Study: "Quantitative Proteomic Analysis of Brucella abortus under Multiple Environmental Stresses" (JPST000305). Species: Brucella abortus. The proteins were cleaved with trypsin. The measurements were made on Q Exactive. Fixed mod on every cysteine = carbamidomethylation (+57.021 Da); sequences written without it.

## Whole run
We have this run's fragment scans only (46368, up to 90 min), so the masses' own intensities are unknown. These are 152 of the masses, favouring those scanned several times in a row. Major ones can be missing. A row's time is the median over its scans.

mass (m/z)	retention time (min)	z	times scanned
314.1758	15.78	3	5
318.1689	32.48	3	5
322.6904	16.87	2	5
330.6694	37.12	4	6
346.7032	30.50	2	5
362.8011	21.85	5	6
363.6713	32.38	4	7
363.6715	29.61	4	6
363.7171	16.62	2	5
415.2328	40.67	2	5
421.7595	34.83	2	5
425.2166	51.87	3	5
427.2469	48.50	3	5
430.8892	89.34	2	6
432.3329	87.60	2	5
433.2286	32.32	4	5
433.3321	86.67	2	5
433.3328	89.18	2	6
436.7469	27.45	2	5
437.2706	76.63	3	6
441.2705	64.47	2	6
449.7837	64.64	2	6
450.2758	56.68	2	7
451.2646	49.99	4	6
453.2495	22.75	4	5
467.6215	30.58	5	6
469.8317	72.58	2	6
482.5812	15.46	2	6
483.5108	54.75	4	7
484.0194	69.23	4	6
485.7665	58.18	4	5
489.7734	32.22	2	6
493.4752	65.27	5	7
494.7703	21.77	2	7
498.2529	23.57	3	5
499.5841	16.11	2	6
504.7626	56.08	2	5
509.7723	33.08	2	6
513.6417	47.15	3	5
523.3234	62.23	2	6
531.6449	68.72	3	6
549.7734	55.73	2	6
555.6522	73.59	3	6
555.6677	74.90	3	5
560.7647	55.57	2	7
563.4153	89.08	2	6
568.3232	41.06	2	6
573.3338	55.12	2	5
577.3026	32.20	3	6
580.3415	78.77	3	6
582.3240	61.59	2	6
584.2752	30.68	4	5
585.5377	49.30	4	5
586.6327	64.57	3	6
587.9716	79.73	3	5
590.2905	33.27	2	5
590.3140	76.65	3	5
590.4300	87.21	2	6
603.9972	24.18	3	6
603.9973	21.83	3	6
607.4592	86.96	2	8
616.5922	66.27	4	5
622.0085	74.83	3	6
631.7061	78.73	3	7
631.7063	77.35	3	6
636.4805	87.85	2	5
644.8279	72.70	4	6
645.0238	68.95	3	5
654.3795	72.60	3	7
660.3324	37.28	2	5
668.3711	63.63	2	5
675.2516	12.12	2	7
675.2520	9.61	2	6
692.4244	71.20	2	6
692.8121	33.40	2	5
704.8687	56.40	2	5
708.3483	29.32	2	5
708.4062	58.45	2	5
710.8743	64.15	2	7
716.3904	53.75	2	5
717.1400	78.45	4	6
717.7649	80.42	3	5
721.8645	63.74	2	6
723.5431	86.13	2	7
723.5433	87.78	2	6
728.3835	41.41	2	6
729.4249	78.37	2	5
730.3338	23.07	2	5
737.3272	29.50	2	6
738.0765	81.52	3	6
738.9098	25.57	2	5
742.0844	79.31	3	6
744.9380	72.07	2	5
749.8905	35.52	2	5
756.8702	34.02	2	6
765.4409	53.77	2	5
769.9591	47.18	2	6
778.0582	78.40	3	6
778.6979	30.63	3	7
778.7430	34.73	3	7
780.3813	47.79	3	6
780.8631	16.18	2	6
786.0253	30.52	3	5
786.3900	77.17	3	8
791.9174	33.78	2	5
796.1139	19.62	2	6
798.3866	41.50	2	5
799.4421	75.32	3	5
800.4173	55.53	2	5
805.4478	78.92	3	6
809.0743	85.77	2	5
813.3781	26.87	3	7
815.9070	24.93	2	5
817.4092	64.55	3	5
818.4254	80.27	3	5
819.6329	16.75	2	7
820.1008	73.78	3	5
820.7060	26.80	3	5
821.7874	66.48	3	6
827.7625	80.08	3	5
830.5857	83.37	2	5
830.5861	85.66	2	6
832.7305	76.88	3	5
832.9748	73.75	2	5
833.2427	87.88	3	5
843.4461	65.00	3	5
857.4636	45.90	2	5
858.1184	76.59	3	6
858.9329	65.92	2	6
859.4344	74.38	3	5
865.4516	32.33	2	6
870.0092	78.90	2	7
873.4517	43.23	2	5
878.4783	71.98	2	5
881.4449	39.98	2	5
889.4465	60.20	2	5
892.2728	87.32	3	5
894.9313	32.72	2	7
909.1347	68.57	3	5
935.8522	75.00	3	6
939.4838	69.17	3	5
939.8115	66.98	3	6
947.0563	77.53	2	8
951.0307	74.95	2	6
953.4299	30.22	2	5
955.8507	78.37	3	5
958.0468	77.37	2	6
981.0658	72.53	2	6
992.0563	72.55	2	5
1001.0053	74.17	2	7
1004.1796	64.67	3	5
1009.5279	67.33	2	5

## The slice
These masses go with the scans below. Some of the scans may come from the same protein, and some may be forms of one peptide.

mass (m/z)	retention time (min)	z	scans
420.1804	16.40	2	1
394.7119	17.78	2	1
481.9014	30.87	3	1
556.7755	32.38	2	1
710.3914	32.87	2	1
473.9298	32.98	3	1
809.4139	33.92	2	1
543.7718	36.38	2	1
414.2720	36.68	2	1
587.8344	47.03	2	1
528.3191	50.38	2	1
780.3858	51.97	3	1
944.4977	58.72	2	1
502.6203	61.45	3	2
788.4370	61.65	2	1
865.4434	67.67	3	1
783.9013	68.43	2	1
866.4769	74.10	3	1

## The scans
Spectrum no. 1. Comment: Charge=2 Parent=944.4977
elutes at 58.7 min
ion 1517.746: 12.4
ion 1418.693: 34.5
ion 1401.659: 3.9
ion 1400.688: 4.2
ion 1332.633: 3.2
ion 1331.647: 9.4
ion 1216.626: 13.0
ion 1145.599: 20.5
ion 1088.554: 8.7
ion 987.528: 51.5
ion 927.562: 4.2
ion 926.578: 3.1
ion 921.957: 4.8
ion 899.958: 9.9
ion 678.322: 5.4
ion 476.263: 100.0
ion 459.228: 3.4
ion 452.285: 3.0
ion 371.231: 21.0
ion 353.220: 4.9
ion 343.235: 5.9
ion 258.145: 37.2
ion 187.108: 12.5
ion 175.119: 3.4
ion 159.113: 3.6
Peaks accounted for:
  476.263 y4
  987.528 y9
  258.145 b3
  1418.693 y14
  371.231 b4
  1145.599 y11
  1216.626 y12
  187.108 b2
  1517.746 y15
  1331.647 y13
  343.235 a4
  678.322 y6
  353.220 b4-H2O
  1400.688 y14-H2O
  1401.659 y14-NH3
  159.113 a2
  459.228 y4-NH3
  175.119 y1
  452.285 b5-H2O
Sequence: SVALVSDAGTPLVSDPGFR, very high

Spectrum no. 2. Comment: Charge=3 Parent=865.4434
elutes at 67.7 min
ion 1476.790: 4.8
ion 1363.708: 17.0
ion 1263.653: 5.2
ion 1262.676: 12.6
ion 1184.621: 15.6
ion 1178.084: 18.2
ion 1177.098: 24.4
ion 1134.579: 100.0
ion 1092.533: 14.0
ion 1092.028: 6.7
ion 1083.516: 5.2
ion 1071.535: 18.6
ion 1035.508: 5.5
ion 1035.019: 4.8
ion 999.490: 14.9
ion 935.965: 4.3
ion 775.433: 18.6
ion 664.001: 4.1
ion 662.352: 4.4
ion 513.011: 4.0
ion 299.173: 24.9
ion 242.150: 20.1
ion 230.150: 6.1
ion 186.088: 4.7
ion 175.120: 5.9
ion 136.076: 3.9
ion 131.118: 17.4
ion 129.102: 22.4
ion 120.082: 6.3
Peaks accounted for:
  1134.579 y10
  299.173 b3
  1177.098 y22++
  242.150 b2
  775.433 y7
  1363.708 y12
  999.490 y18++
  1092.533 y20++ isotope
  1262.676 y11
  1092.028 y20++
  120.082 Imm-F
  230.150 internal TK
  175.120 y1
  1083.516 y20-NH3++
  1035.019 y19++
  1476.790 y13
  186.088 internal QG
  662.352 y6
  136.076 Imm-Y
Sequence: IQGLNAGADDYLTKPFDLSELSAR, very high

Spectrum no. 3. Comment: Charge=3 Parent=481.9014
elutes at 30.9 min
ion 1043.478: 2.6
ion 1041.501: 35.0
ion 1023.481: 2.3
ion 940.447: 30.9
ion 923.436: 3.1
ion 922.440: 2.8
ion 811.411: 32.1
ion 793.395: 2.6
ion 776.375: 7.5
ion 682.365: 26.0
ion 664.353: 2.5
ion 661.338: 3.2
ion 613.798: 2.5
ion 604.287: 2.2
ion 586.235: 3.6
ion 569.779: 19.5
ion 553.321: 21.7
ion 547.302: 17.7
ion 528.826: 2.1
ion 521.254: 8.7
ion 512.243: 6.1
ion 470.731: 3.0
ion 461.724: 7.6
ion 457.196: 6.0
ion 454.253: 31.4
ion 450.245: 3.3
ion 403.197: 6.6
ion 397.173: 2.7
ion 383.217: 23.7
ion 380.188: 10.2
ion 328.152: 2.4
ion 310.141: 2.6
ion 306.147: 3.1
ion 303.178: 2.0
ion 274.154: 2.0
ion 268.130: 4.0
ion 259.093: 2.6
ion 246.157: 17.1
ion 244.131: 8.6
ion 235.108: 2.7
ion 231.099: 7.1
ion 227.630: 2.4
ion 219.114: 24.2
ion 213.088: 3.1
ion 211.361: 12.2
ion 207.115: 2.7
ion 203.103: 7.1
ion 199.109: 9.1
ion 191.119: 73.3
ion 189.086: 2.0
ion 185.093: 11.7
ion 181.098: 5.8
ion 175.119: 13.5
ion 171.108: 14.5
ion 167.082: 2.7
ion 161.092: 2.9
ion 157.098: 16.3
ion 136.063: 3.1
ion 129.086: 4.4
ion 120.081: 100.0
Peaks accounted for:
  120.081 Imm-F
  191.119 a2
  1041.501 y9
  811.411 y7
  454.253 y4
  940.447 y8
  682.365 y6
  219.114 b2
  383.217 y3
  553.321 y5
  569.779 y10++
  246.157 y2
  157.098 internal SP-CO
  175.119 y1
  185.093 internal SP
  380.188 y10+++
  199.109 internal PT
  521.254 y9++
  461.724 y8-H2O++
  231.099 internal TE
  203.103 internal TE-CO
  403.197 b4
  512.243 y9-H2O++
  457.196 internal PTEE
  181.098 internal PT-H2O
  586.235 internal PTEEE
  923.436 y8-NH3
  306.147 b3
  213.088 internal TE-H2O
  470.731 y8++
  922.440 y8-H2O
  207.115 internal FS-CO
  235.108 internal FS
  167.082 internal SP-H2O
  259.093 internal EE
  310.141 internal PTE-H2O
  1043.478 b10-H2O
  793.395 y7-H2O
  664.353 y6-H2O
  227.630 y4++
  328.152 internal PTE
  1023.481 y9-H2O
  604.287 y11-H2O++
Sequence: AFSPTEEEVAHAR, very high

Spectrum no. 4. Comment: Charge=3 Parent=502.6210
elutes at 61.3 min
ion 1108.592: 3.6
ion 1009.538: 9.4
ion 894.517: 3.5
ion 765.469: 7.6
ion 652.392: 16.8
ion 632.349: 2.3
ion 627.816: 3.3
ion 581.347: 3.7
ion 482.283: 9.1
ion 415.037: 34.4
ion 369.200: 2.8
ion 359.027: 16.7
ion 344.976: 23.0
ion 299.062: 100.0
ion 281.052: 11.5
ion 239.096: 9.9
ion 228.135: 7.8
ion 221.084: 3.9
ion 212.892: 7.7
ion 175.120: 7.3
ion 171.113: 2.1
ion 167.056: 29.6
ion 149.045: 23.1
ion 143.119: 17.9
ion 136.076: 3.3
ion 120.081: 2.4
Peaks accounted for:
  143.119 a2
  652.392 y6
  1009.538 y9
  482.283 y4
  765.469 y7
  175.120 y1
  581.347 y5
  1108.592 y10
  894.517 y8
  369.200 y3
  171.113 b2
Sequence: GILNVDEIAVLGHR, very high

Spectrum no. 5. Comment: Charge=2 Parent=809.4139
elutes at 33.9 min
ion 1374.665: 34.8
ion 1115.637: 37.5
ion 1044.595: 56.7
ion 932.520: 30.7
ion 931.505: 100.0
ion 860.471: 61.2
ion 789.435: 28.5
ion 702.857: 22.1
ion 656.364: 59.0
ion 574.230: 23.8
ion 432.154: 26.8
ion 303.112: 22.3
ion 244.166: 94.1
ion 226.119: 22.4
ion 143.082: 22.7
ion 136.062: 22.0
Peaks accounted for:
  931.505 y9
  244.166 y2
  860.471 y8
  1044.595 y10
  1115.637 y11
  1374.665 b14
  789.435 y7
  432.154 internal AACE
  574.230 b6
  143.082 b2
  303.112 internal AAC
  702.857 y13++
Sequence: AAACEALAAHLSAHPK, very high

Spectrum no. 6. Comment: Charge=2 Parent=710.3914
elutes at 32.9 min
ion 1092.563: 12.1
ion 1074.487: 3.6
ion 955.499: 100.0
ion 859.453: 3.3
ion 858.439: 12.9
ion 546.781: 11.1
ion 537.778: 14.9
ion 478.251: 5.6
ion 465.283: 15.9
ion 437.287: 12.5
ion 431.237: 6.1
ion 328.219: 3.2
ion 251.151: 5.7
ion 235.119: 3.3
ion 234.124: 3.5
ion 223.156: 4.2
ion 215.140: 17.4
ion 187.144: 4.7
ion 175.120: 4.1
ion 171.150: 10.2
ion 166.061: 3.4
Peaks accounted for:
  955.499 y9
  215.140 b2
  465.283 b4
  537.778 y10-H2O++
  858.439 y8
  437.287 a4
  1092.563 y10
  546.781 y10++
  431.237 y4
  251.151 internal IH
  478.251 y9++
  187.144 a2
  223.156 internal IH-CO
  175.120 y1
  235.119 internal HP
  328.219 b3
Sequence: TLIHPGQIEAANR, very high

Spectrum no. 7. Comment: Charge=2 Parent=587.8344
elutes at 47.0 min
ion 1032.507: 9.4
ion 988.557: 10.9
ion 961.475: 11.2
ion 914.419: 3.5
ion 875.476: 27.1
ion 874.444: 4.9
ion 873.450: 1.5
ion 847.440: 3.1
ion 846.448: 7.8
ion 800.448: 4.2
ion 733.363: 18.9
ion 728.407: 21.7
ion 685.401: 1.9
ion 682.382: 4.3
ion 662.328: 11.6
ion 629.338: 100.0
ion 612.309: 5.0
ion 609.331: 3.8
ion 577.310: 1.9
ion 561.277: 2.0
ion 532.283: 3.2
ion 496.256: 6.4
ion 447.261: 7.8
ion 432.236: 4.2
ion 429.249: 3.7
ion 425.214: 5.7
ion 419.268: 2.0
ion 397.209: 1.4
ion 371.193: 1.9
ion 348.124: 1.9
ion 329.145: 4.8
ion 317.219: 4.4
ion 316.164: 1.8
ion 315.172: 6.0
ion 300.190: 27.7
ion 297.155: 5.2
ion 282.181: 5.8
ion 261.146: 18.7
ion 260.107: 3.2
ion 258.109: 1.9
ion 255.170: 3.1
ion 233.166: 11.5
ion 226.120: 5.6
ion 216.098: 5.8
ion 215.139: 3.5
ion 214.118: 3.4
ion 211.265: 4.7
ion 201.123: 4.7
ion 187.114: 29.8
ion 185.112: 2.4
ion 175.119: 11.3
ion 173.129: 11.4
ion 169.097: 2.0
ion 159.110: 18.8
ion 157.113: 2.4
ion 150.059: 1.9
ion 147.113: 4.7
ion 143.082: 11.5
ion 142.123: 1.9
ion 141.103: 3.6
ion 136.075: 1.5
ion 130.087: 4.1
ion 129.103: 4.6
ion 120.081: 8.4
Peaks accounted for:
  629.338 y6
  300.190 b3
  875.476 y8
  728.407 y7
  159.110 a2
  175.119 y1
  988.557 y9
  120.081 Imm-F
  447.261 b4
  315.172 y6++
  216.098 internal NT
  282.181 b3-H2O
  612.309 y6-NH3
  429.249 b4-H2O
  532.283 y5
  169.097 b2-H2O
  419.268 a4
Sequence: SVLFVPAANTR, very high
Another precursor seems to contribute: AAADLATEWAR, 2+, precursor 587.80. Ions: b2 143.082, b3 214.118, b4 329.145, y3 432.236, y4 561.277, y5 662.328, y6 733.363, y7 846.448, y8 961.475, y9 1032.507

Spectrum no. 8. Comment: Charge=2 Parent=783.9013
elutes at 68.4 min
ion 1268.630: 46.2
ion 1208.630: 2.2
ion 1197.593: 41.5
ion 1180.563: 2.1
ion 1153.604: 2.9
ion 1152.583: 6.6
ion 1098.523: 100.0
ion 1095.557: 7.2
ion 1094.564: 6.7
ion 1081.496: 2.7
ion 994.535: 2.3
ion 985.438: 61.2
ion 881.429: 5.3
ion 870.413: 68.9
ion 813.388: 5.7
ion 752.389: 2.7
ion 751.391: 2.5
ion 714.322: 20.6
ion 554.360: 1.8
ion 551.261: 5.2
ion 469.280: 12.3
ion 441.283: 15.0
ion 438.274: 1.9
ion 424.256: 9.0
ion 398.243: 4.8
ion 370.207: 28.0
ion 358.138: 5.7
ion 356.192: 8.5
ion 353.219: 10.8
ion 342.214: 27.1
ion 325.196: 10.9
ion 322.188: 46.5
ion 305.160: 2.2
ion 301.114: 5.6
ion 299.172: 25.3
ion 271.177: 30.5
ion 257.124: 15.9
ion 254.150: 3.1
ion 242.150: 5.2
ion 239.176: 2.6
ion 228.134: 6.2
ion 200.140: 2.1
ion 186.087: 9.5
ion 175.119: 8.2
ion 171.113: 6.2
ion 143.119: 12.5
Peaks accounted for:
  1098.523 y9
  870.413 y7
  985.438 y8
  322.188 y2
  1268.630 y11
  1197.593 y10
  271.177 a4
  370.207 b5
  342.214 a5
  299.172 b4
  714.322 y5
  441.283 a6
  143.119 internal GI-CO
  469.280 b6
  186.087 b3
  175.119 y1
  228.134 internal GGI
  171.113 internal GI
  813.388 y6
  551.261 y4
  242.150 internal GIA
  1081.496 y9-NH3
  305.160 y2-NH3
  1180.563 y10-NH3
Sequence: AGGIAVLDGVYNDFR, very high

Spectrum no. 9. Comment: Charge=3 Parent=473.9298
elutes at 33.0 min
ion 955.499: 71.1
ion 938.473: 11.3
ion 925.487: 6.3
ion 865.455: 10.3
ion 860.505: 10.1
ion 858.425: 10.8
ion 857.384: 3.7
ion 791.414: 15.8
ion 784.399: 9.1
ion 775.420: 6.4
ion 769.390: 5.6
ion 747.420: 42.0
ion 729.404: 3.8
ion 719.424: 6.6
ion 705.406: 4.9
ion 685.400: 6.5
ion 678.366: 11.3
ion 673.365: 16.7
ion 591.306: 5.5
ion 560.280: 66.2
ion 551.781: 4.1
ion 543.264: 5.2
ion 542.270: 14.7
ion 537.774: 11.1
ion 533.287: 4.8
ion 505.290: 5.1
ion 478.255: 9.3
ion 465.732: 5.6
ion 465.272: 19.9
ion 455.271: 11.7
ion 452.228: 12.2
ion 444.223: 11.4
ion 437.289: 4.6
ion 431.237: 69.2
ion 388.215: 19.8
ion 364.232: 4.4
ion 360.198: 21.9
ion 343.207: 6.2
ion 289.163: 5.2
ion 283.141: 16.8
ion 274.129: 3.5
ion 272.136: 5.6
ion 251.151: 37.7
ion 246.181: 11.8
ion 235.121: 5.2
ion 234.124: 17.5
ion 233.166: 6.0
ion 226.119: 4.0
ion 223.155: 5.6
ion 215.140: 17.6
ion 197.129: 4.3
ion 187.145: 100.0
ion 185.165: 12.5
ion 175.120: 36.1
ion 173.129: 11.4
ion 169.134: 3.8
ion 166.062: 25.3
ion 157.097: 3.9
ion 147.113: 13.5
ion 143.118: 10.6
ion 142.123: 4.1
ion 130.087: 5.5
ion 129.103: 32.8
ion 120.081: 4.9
The same neutral mass as scan 6, in a different charge state and at about the same time. Shared peaks include scan 6's b2, y1, y4, y9 and y9++.
Peaks accounted for:
  187.145 a2
  955.499 y9
  431.237 y4
  560.280 y5
  747.420 b7
  251.151 internal IH
  175.120 y1
  360.198 y3
  215.140 b2
  283.141 internal PGQ
  673.365 y6
  542.270 y5-H2O
  938.473 y9-NH3
  537.774 y10-H2O++
  860.505 b8
  478.255 y9++
  784.399 y7-NH3
  719.424 a7
  272.136 y2-NH3
  223.155 internal IH-CO
  235.121 internal HP
  289.163 y2
  197.129 b2-H2O
  729.404 b7-H2O
Sequence: TLIHPGQIEAANR, very high

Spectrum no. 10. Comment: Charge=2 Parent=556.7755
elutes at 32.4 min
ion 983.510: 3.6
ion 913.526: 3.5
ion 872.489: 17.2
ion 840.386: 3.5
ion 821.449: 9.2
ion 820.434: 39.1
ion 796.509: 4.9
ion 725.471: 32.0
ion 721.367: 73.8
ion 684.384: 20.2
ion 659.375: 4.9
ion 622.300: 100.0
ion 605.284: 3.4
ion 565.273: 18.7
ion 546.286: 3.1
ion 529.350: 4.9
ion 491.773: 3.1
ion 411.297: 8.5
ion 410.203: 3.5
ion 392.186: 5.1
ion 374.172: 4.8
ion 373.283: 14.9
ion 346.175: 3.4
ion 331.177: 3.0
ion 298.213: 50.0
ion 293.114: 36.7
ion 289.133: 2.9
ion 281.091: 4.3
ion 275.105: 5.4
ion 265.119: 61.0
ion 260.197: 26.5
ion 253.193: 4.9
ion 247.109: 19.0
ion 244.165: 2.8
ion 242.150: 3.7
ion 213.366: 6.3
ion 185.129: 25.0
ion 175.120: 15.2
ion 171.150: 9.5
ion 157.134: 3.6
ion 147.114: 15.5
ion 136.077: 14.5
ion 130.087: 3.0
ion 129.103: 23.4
Peaks accounted for:
  622.300 y6
  721.367 y7
  265.119 a2
  820.434 y8
  293.114 b2
  565.273 y5
  175.120 y1
  136.077 Imm-Y
  275.105 b2-H2O
  392.186 b3
  374.172 b3-H2O
  983.510 y9
  605.284 b6
  289.133 y2-NH3
Sequence: EYVVGGTTMR, very high

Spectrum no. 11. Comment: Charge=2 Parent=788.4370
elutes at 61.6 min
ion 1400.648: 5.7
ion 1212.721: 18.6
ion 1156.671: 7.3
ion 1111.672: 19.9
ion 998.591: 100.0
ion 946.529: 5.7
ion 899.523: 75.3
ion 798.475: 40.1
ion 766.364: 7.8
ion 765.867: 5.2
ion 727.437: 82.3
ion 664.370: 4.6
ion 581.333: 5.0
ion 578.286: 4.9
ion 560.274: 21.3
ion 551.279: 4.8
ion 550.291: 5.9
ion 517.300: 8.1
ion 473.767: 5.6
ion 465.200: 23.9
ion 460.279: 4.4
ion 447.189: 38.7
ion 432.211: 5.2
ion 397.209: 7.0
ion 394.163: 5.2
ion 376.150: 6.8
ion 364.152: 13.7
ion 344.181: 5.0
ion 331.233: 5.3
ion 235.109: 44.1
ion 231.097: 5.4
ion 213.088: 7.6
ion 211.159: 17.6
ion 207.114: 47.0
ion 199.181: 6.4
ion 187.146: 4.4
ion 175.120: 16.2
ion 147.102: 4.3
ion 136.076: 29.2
Peaks accounted for:
  998.591 y10
  727.437 y7
  899.523 y9
  207.114 a2
  235.109 b2
  798.475 y8
  447.189 b4-H2O
  136.076 Imm-Y
  465.200 b4
  560.274 b5-H2O
  1111.672 y11
  1212.721 y12
  364.152 b3
  517.300 y5
  213.088 internal ET-H2O
  397.209 internal PLGE
  376.150 internal YET-H2O
  550.291 a5
  231.097 internal ET
  331.233 y3
  394.163 internal YET
  581.333 internal PLGELA
  344.181 internal ETI
  578.286 b5
  460.279 y4
Sequence: AYETIVTAPLGELAK, very high

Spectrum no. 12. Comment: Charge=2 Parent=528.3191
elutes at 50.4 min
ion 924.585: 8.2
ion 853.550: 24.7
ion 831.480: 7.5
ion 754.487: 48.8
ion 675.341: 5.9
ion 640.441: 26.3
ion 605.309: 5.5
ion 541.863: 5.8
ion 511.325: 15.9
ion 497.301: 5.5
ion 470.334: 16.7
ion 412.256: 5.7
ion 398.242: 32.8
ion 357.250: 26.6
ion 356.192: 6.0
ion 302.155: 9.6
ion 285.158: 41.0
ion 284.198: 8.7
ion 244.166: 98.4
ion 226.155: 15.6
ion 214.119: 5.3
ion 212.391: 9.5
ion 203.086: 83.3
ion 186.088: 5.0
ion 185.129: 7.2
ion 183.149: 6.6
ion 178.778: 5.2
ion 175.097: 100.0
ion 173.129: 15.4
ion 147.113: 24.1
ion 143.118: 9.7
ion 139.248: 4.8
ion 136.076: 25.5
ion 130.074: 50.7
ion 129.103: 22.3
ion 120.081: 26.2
Peaks accounted for:
  244.166 y2
  203.086 b2
  754.487 y7
  285.158 internal AVN
  398.242 internal NAVL
  357.250 y3
  640.441 y6
  853.550 y8
  147.113 y1
  129.103 y1-H2O
  470.334 y4
  226.155 y2-H2O
  302.155 b3
  284.198 internal AVL
  924.585 y9
  356.192 internal AVNA
  214.119 internal VN
  186.088 internal NA
Sequence: MAVNAVLLPK, very high

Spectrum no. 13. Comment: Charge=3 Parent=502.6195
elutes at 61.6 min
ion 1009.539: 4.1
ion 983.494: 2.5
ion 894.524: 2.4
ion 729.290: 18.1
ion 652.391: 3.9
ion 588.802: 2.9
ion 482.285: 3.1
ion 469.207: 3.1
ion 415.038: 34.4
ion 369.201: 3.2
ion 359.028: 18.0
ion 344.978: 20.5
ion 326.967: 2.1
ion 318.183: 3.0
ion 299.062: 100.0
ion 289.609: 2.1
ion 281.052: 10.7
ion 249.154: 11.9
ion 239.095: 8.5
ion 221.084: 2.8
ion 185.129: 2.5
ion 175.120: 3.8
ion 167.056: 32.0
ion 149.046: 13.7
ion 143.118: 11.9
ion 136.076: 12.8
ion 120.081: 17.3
Same precursor as scan 4 and at about the same time. Recurring here: scan 4's y1, y3, y4, y6, y8 and y9.
Peaks accounted for:
  143.118 a2
  1009.539 y9
  652.391 y6
  175.120 y1
  369.201 y3
  482.285 y4
  318.183 y6-NH3++
  894.524 y8
Sequence: GILNVDEIAVLGHR, high

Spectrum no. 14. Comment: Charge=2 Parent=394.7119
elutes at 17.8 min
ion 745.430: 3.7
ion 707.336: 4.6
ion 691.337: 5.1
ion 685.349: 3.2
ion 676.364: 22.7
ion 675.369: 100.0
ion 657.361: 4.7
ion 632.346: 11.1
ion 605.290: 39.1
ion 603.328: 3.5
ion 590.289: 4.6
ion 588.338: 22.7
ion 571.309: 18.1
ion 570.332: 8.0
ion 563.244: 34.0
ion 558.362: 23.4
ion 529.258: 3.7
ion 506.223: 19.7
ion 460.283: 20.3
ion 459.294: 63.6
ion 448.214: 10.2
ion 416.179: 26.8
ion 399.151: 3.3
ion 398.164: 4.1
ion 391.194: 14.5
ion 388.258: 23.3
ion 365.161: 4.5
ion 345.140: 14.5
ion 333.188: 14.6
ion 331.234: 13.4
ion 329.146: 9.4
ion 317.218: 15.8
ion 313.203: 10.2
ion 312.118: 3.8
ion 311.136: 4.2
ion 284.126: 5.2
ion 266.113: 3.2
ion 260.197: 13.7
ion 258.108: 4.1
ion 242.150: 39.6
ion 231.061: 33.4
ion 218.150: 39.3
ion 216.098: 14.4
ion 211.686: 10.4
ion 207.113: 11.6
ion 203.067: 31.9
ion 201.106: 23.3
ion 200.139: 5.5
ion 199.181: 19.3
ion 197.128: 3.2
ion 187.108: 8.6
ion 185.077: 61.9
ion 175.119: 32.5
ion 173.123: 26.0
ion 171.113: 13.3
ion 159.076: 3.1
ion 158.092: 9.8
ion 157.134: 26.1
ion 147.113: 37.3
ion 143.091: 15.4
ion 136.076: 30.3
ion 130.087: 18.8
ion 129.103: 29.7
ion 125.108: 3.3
Peaks accounted for:
  459.294 y5
  242.150 internal VAA
  218.150 y2
  147.113 y1
  231.061 b2
  203.067 a2
  129.103 y1-H2O
  558.362 y6
  388.258 y4
  130.087 y1-NH3
  317.218 y3
  200.139 y2-H2O
  312.118 b3-H2O
Sequence: DDVAAVAK, very high

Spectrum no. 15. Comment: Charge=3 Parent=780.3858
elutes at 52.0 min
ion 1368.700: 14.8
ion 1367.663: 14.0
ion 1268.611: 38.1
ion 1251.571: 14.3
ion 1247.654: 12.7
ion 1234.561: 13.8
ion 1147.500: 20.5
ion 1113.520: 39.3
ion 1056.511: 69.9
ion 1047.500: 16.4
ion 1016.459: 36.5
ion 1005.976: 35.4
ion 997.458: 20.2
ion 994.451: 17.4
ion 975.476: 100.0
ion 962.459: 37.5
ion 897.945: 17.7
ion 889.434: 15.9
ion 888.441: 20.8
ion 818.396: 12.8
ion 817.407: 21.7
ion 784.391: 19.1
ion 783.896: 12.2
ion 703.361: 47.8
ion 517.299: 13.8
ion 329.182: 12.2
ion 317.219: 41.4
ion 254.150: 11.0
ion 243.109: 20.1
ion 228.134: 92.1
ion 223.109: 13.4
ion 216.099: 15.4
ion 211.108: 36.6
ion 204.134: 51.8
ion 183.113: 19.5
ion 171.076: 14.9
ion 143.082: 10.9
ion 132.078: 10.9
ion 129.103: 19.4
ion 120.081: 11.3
Peaks accounted for: no ion series assigned
Sequence: none found

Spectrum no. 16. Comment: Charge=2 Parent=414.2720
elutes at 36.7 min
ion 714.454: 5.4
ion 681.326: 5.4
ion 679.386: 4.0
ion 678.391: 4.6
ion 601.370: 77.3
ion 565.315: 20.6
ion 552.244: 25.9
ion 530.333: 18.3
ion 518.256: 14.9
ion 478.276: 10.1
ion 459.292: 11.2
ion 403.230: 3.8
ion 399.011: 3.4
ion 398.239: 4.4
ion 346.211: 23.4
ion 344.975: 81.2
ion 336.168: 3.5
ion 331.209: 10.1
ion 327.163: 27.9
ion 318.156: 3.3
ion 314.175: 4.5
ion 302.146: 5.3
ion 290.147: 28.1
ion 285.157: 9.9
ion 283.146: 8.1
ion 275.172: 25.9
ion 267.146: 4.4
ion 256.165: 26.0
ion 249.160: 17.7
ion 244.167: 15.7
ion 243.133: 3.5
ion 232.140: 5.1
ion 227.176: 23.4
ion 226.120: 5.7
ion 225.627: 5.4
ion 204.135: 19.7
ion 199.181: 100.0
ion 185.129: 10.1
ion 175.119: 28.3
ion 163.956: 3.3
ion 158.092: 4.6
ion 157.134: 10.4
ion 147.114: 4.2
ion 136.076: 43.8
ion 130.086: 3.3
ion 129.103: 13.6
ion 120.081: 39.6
Peaks accounted for:
  199.181 a2
  601.370 y7
  256.165 internal IAA
  275.172 y3
  227.176 b2
  346.211 y4
  204.135 y2
  530.333 y6
  129.103 y1-H2O
  459.292 y5
  714.454 y8
  147.114 y1
  130.086 y1-NH3
Sequence: LIAALAAGK, very high

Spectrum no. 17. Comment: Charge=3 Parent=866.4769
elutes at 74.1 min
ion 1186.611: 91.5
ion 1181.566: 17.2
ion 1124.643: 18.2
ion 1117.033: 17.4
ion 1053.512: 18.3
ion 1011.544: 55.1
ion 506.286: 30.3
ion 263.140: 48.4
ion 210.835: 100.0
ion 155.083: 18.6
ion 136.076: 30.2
Peaks accounted for:
  1186.611 y11
  1011.544 b9
  506.286 b9++
  136.076 Imm-Y
  1124.643 b10
Sequence: ARPLEPALYIVSTPIGNLGDMTLR, low

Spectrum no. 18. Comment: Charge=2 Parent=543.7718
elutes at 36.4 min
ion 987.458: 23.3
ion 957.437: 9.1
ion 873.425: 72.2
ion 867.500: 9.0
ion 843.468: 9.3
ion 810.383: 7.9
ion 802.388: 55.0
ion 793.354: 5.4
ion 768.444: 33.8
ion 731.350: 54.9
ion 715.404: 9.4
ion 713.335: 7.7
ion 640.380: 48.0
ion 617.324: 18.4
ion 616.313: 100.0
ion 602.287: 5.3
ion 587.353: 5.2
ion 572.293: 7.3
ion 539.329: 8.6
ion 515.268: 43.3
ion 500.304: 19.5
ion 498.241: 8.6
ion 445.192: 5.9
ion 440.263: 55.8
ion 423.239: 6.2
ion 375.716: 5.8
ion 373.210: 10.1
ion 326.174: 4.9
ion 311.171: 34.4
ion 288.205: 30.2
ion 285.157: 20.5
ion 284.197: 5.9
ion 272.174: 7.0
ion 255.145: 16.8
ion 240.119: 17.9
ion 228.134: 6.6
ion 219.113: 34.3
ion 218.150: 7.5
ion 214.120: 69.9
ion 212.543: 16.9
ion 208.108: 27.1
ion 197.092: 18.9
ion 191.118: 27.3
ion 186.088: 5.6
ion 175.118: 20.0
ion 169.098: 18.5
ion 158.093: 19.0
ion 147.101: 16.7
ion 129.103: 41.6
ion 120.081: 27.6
Peaks accounted for:
  873.425 y8
  214.120 b2
  802.388 y7
  731.350 y6
  987.458 y9
  285.157 b3
  175.118 y1
  158.093 y1-NH3
  197.092 b2-NH3
  713.335 y6-H2O
  186.088 internal NA
Sequence: VNAADTPWGR, very high
Another precursor seems to contribute: AFVQTVPAPR, 2+, precursor 543.31. Ions: b2 219.113, y2 272.174, y4 440.263, y5 539.329, y6 640.380, y7 768.444

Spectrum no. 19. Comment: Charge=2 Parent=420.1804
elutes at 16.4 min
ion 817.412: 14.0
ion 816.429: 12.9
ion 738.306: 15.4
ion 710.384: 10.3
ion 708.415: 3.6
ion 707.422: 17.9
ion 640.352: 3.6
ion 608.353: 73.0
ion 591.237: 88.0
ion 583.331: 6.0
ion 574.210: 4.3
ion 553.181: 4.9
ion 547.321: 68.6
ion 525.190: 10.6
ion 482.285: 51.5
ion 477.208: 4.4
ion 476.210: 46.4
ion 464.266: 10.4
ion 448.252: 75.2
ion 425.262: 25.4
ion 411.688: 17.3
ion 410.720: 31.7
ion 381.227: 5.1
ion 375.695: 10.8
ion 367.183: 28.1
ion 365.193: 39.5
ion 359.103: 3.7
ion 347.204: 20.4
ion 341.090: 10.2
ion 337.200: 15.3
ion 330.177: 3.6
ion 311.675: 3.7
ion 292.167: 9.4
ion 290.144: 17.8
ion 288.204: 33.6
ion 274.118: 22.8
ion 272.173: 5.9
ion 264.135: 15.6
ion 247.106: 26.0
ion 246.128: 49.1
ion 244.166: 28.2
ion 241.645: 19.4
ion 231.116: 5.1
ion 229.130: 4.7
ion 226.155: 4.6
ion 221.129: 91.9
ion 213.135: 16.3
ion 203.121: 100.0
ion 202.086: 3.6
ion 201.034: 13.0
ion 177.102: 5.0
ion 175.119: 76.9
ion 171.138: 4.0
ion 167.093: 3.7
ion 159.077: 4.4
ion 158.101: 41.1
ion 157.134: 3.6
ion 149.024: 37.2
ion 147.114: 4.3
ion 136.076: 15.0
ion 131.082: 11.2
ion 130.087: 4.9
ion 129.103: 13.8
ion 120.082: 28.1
Peaks accounted for:
  221.129 a2
  591.237 y5
  175.119 y1
  476.210 y4
  120.082 Imm-F
  290.144 y2
  738.306 y6
  231.116 b2-H2O
  574.210 y5-NH3
Sequence: TFDGEDR, high

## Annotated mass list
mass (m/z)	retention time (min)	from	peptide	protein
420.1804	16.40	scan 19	TFDGEDR	rsmI
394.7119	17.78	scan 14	DDVAAVAK	Citrate lyase beta chain (Q579A2)
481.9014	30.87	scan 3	AFSPTEEEVAHAR	Citrate lyase beta chain (Q579A2)
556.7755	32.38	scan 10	EYVVGGTTMR	rsmI
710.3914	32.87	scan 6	TLIHPGQIEAANR	Citrate lyase beta chain (Q579A2)
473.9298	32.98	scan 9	TLIHPGQIEAANR	Citrate lyase beta chain (Q579A2)
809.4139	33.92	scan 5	AAACEALAAHLSAHPK	Citrate lyase beta chain (Q579A2)
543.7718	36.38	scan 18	VNAADTPWGR	Citrate lyase beta chain (Q579A2)
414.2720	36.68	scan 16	LIAALAAGK	rsmI
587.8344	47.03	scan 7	SVLFVPAANTR	Citrate lyase beta chain (Q579A2)
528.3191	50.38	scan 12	MAVNAVLLPK	Citrate lyase beta chain (Q579A2)
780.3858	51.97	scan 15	unlabelled	-
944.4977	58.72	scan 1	SVALVSDAGTPLVSDPGFR	rsmI
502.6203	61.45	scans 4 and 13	GILNVDEIAVLGHR	Citrate lyase beta chain (Q579A2)
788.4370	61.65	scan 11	AYETIVTAPLGELAK	rsmI
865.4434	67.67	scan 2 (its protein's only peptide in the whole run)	IQGLNAGADDYLTKPFDLSELSAR	Two component response regulator (Q579L9) (rests on one peptide)
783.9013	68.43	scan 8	AGGIAVLDGVYNDFR	Citrate lyase beta chain (Q579A2)
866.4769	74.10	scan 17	ARPLEPALYIVSTPIGNLGDMTLR (uncertain)	rsmI, if the peptide is right

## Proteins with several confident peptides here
- Scans 1, 10, 11, 16 and 19: 5 peptides of Ribosomal RNA small subunit methyltransferase I (rsmI, Q57FK0). These scans cover residues 11-20, 91-118 and 215-236 of its 303 residues. Scan 17 may belong here too.
- Scans 3, 4, 5, 6, 7, 8, 9, 12, 13, 14 and 18: 9 peptides of Citrate lyase beta chain (BruAb2_0351, Q579A2). These scans cover residues 10-20, 47-62, 71-98, 132-145, 188-202 and 223-248 of its 291 residues.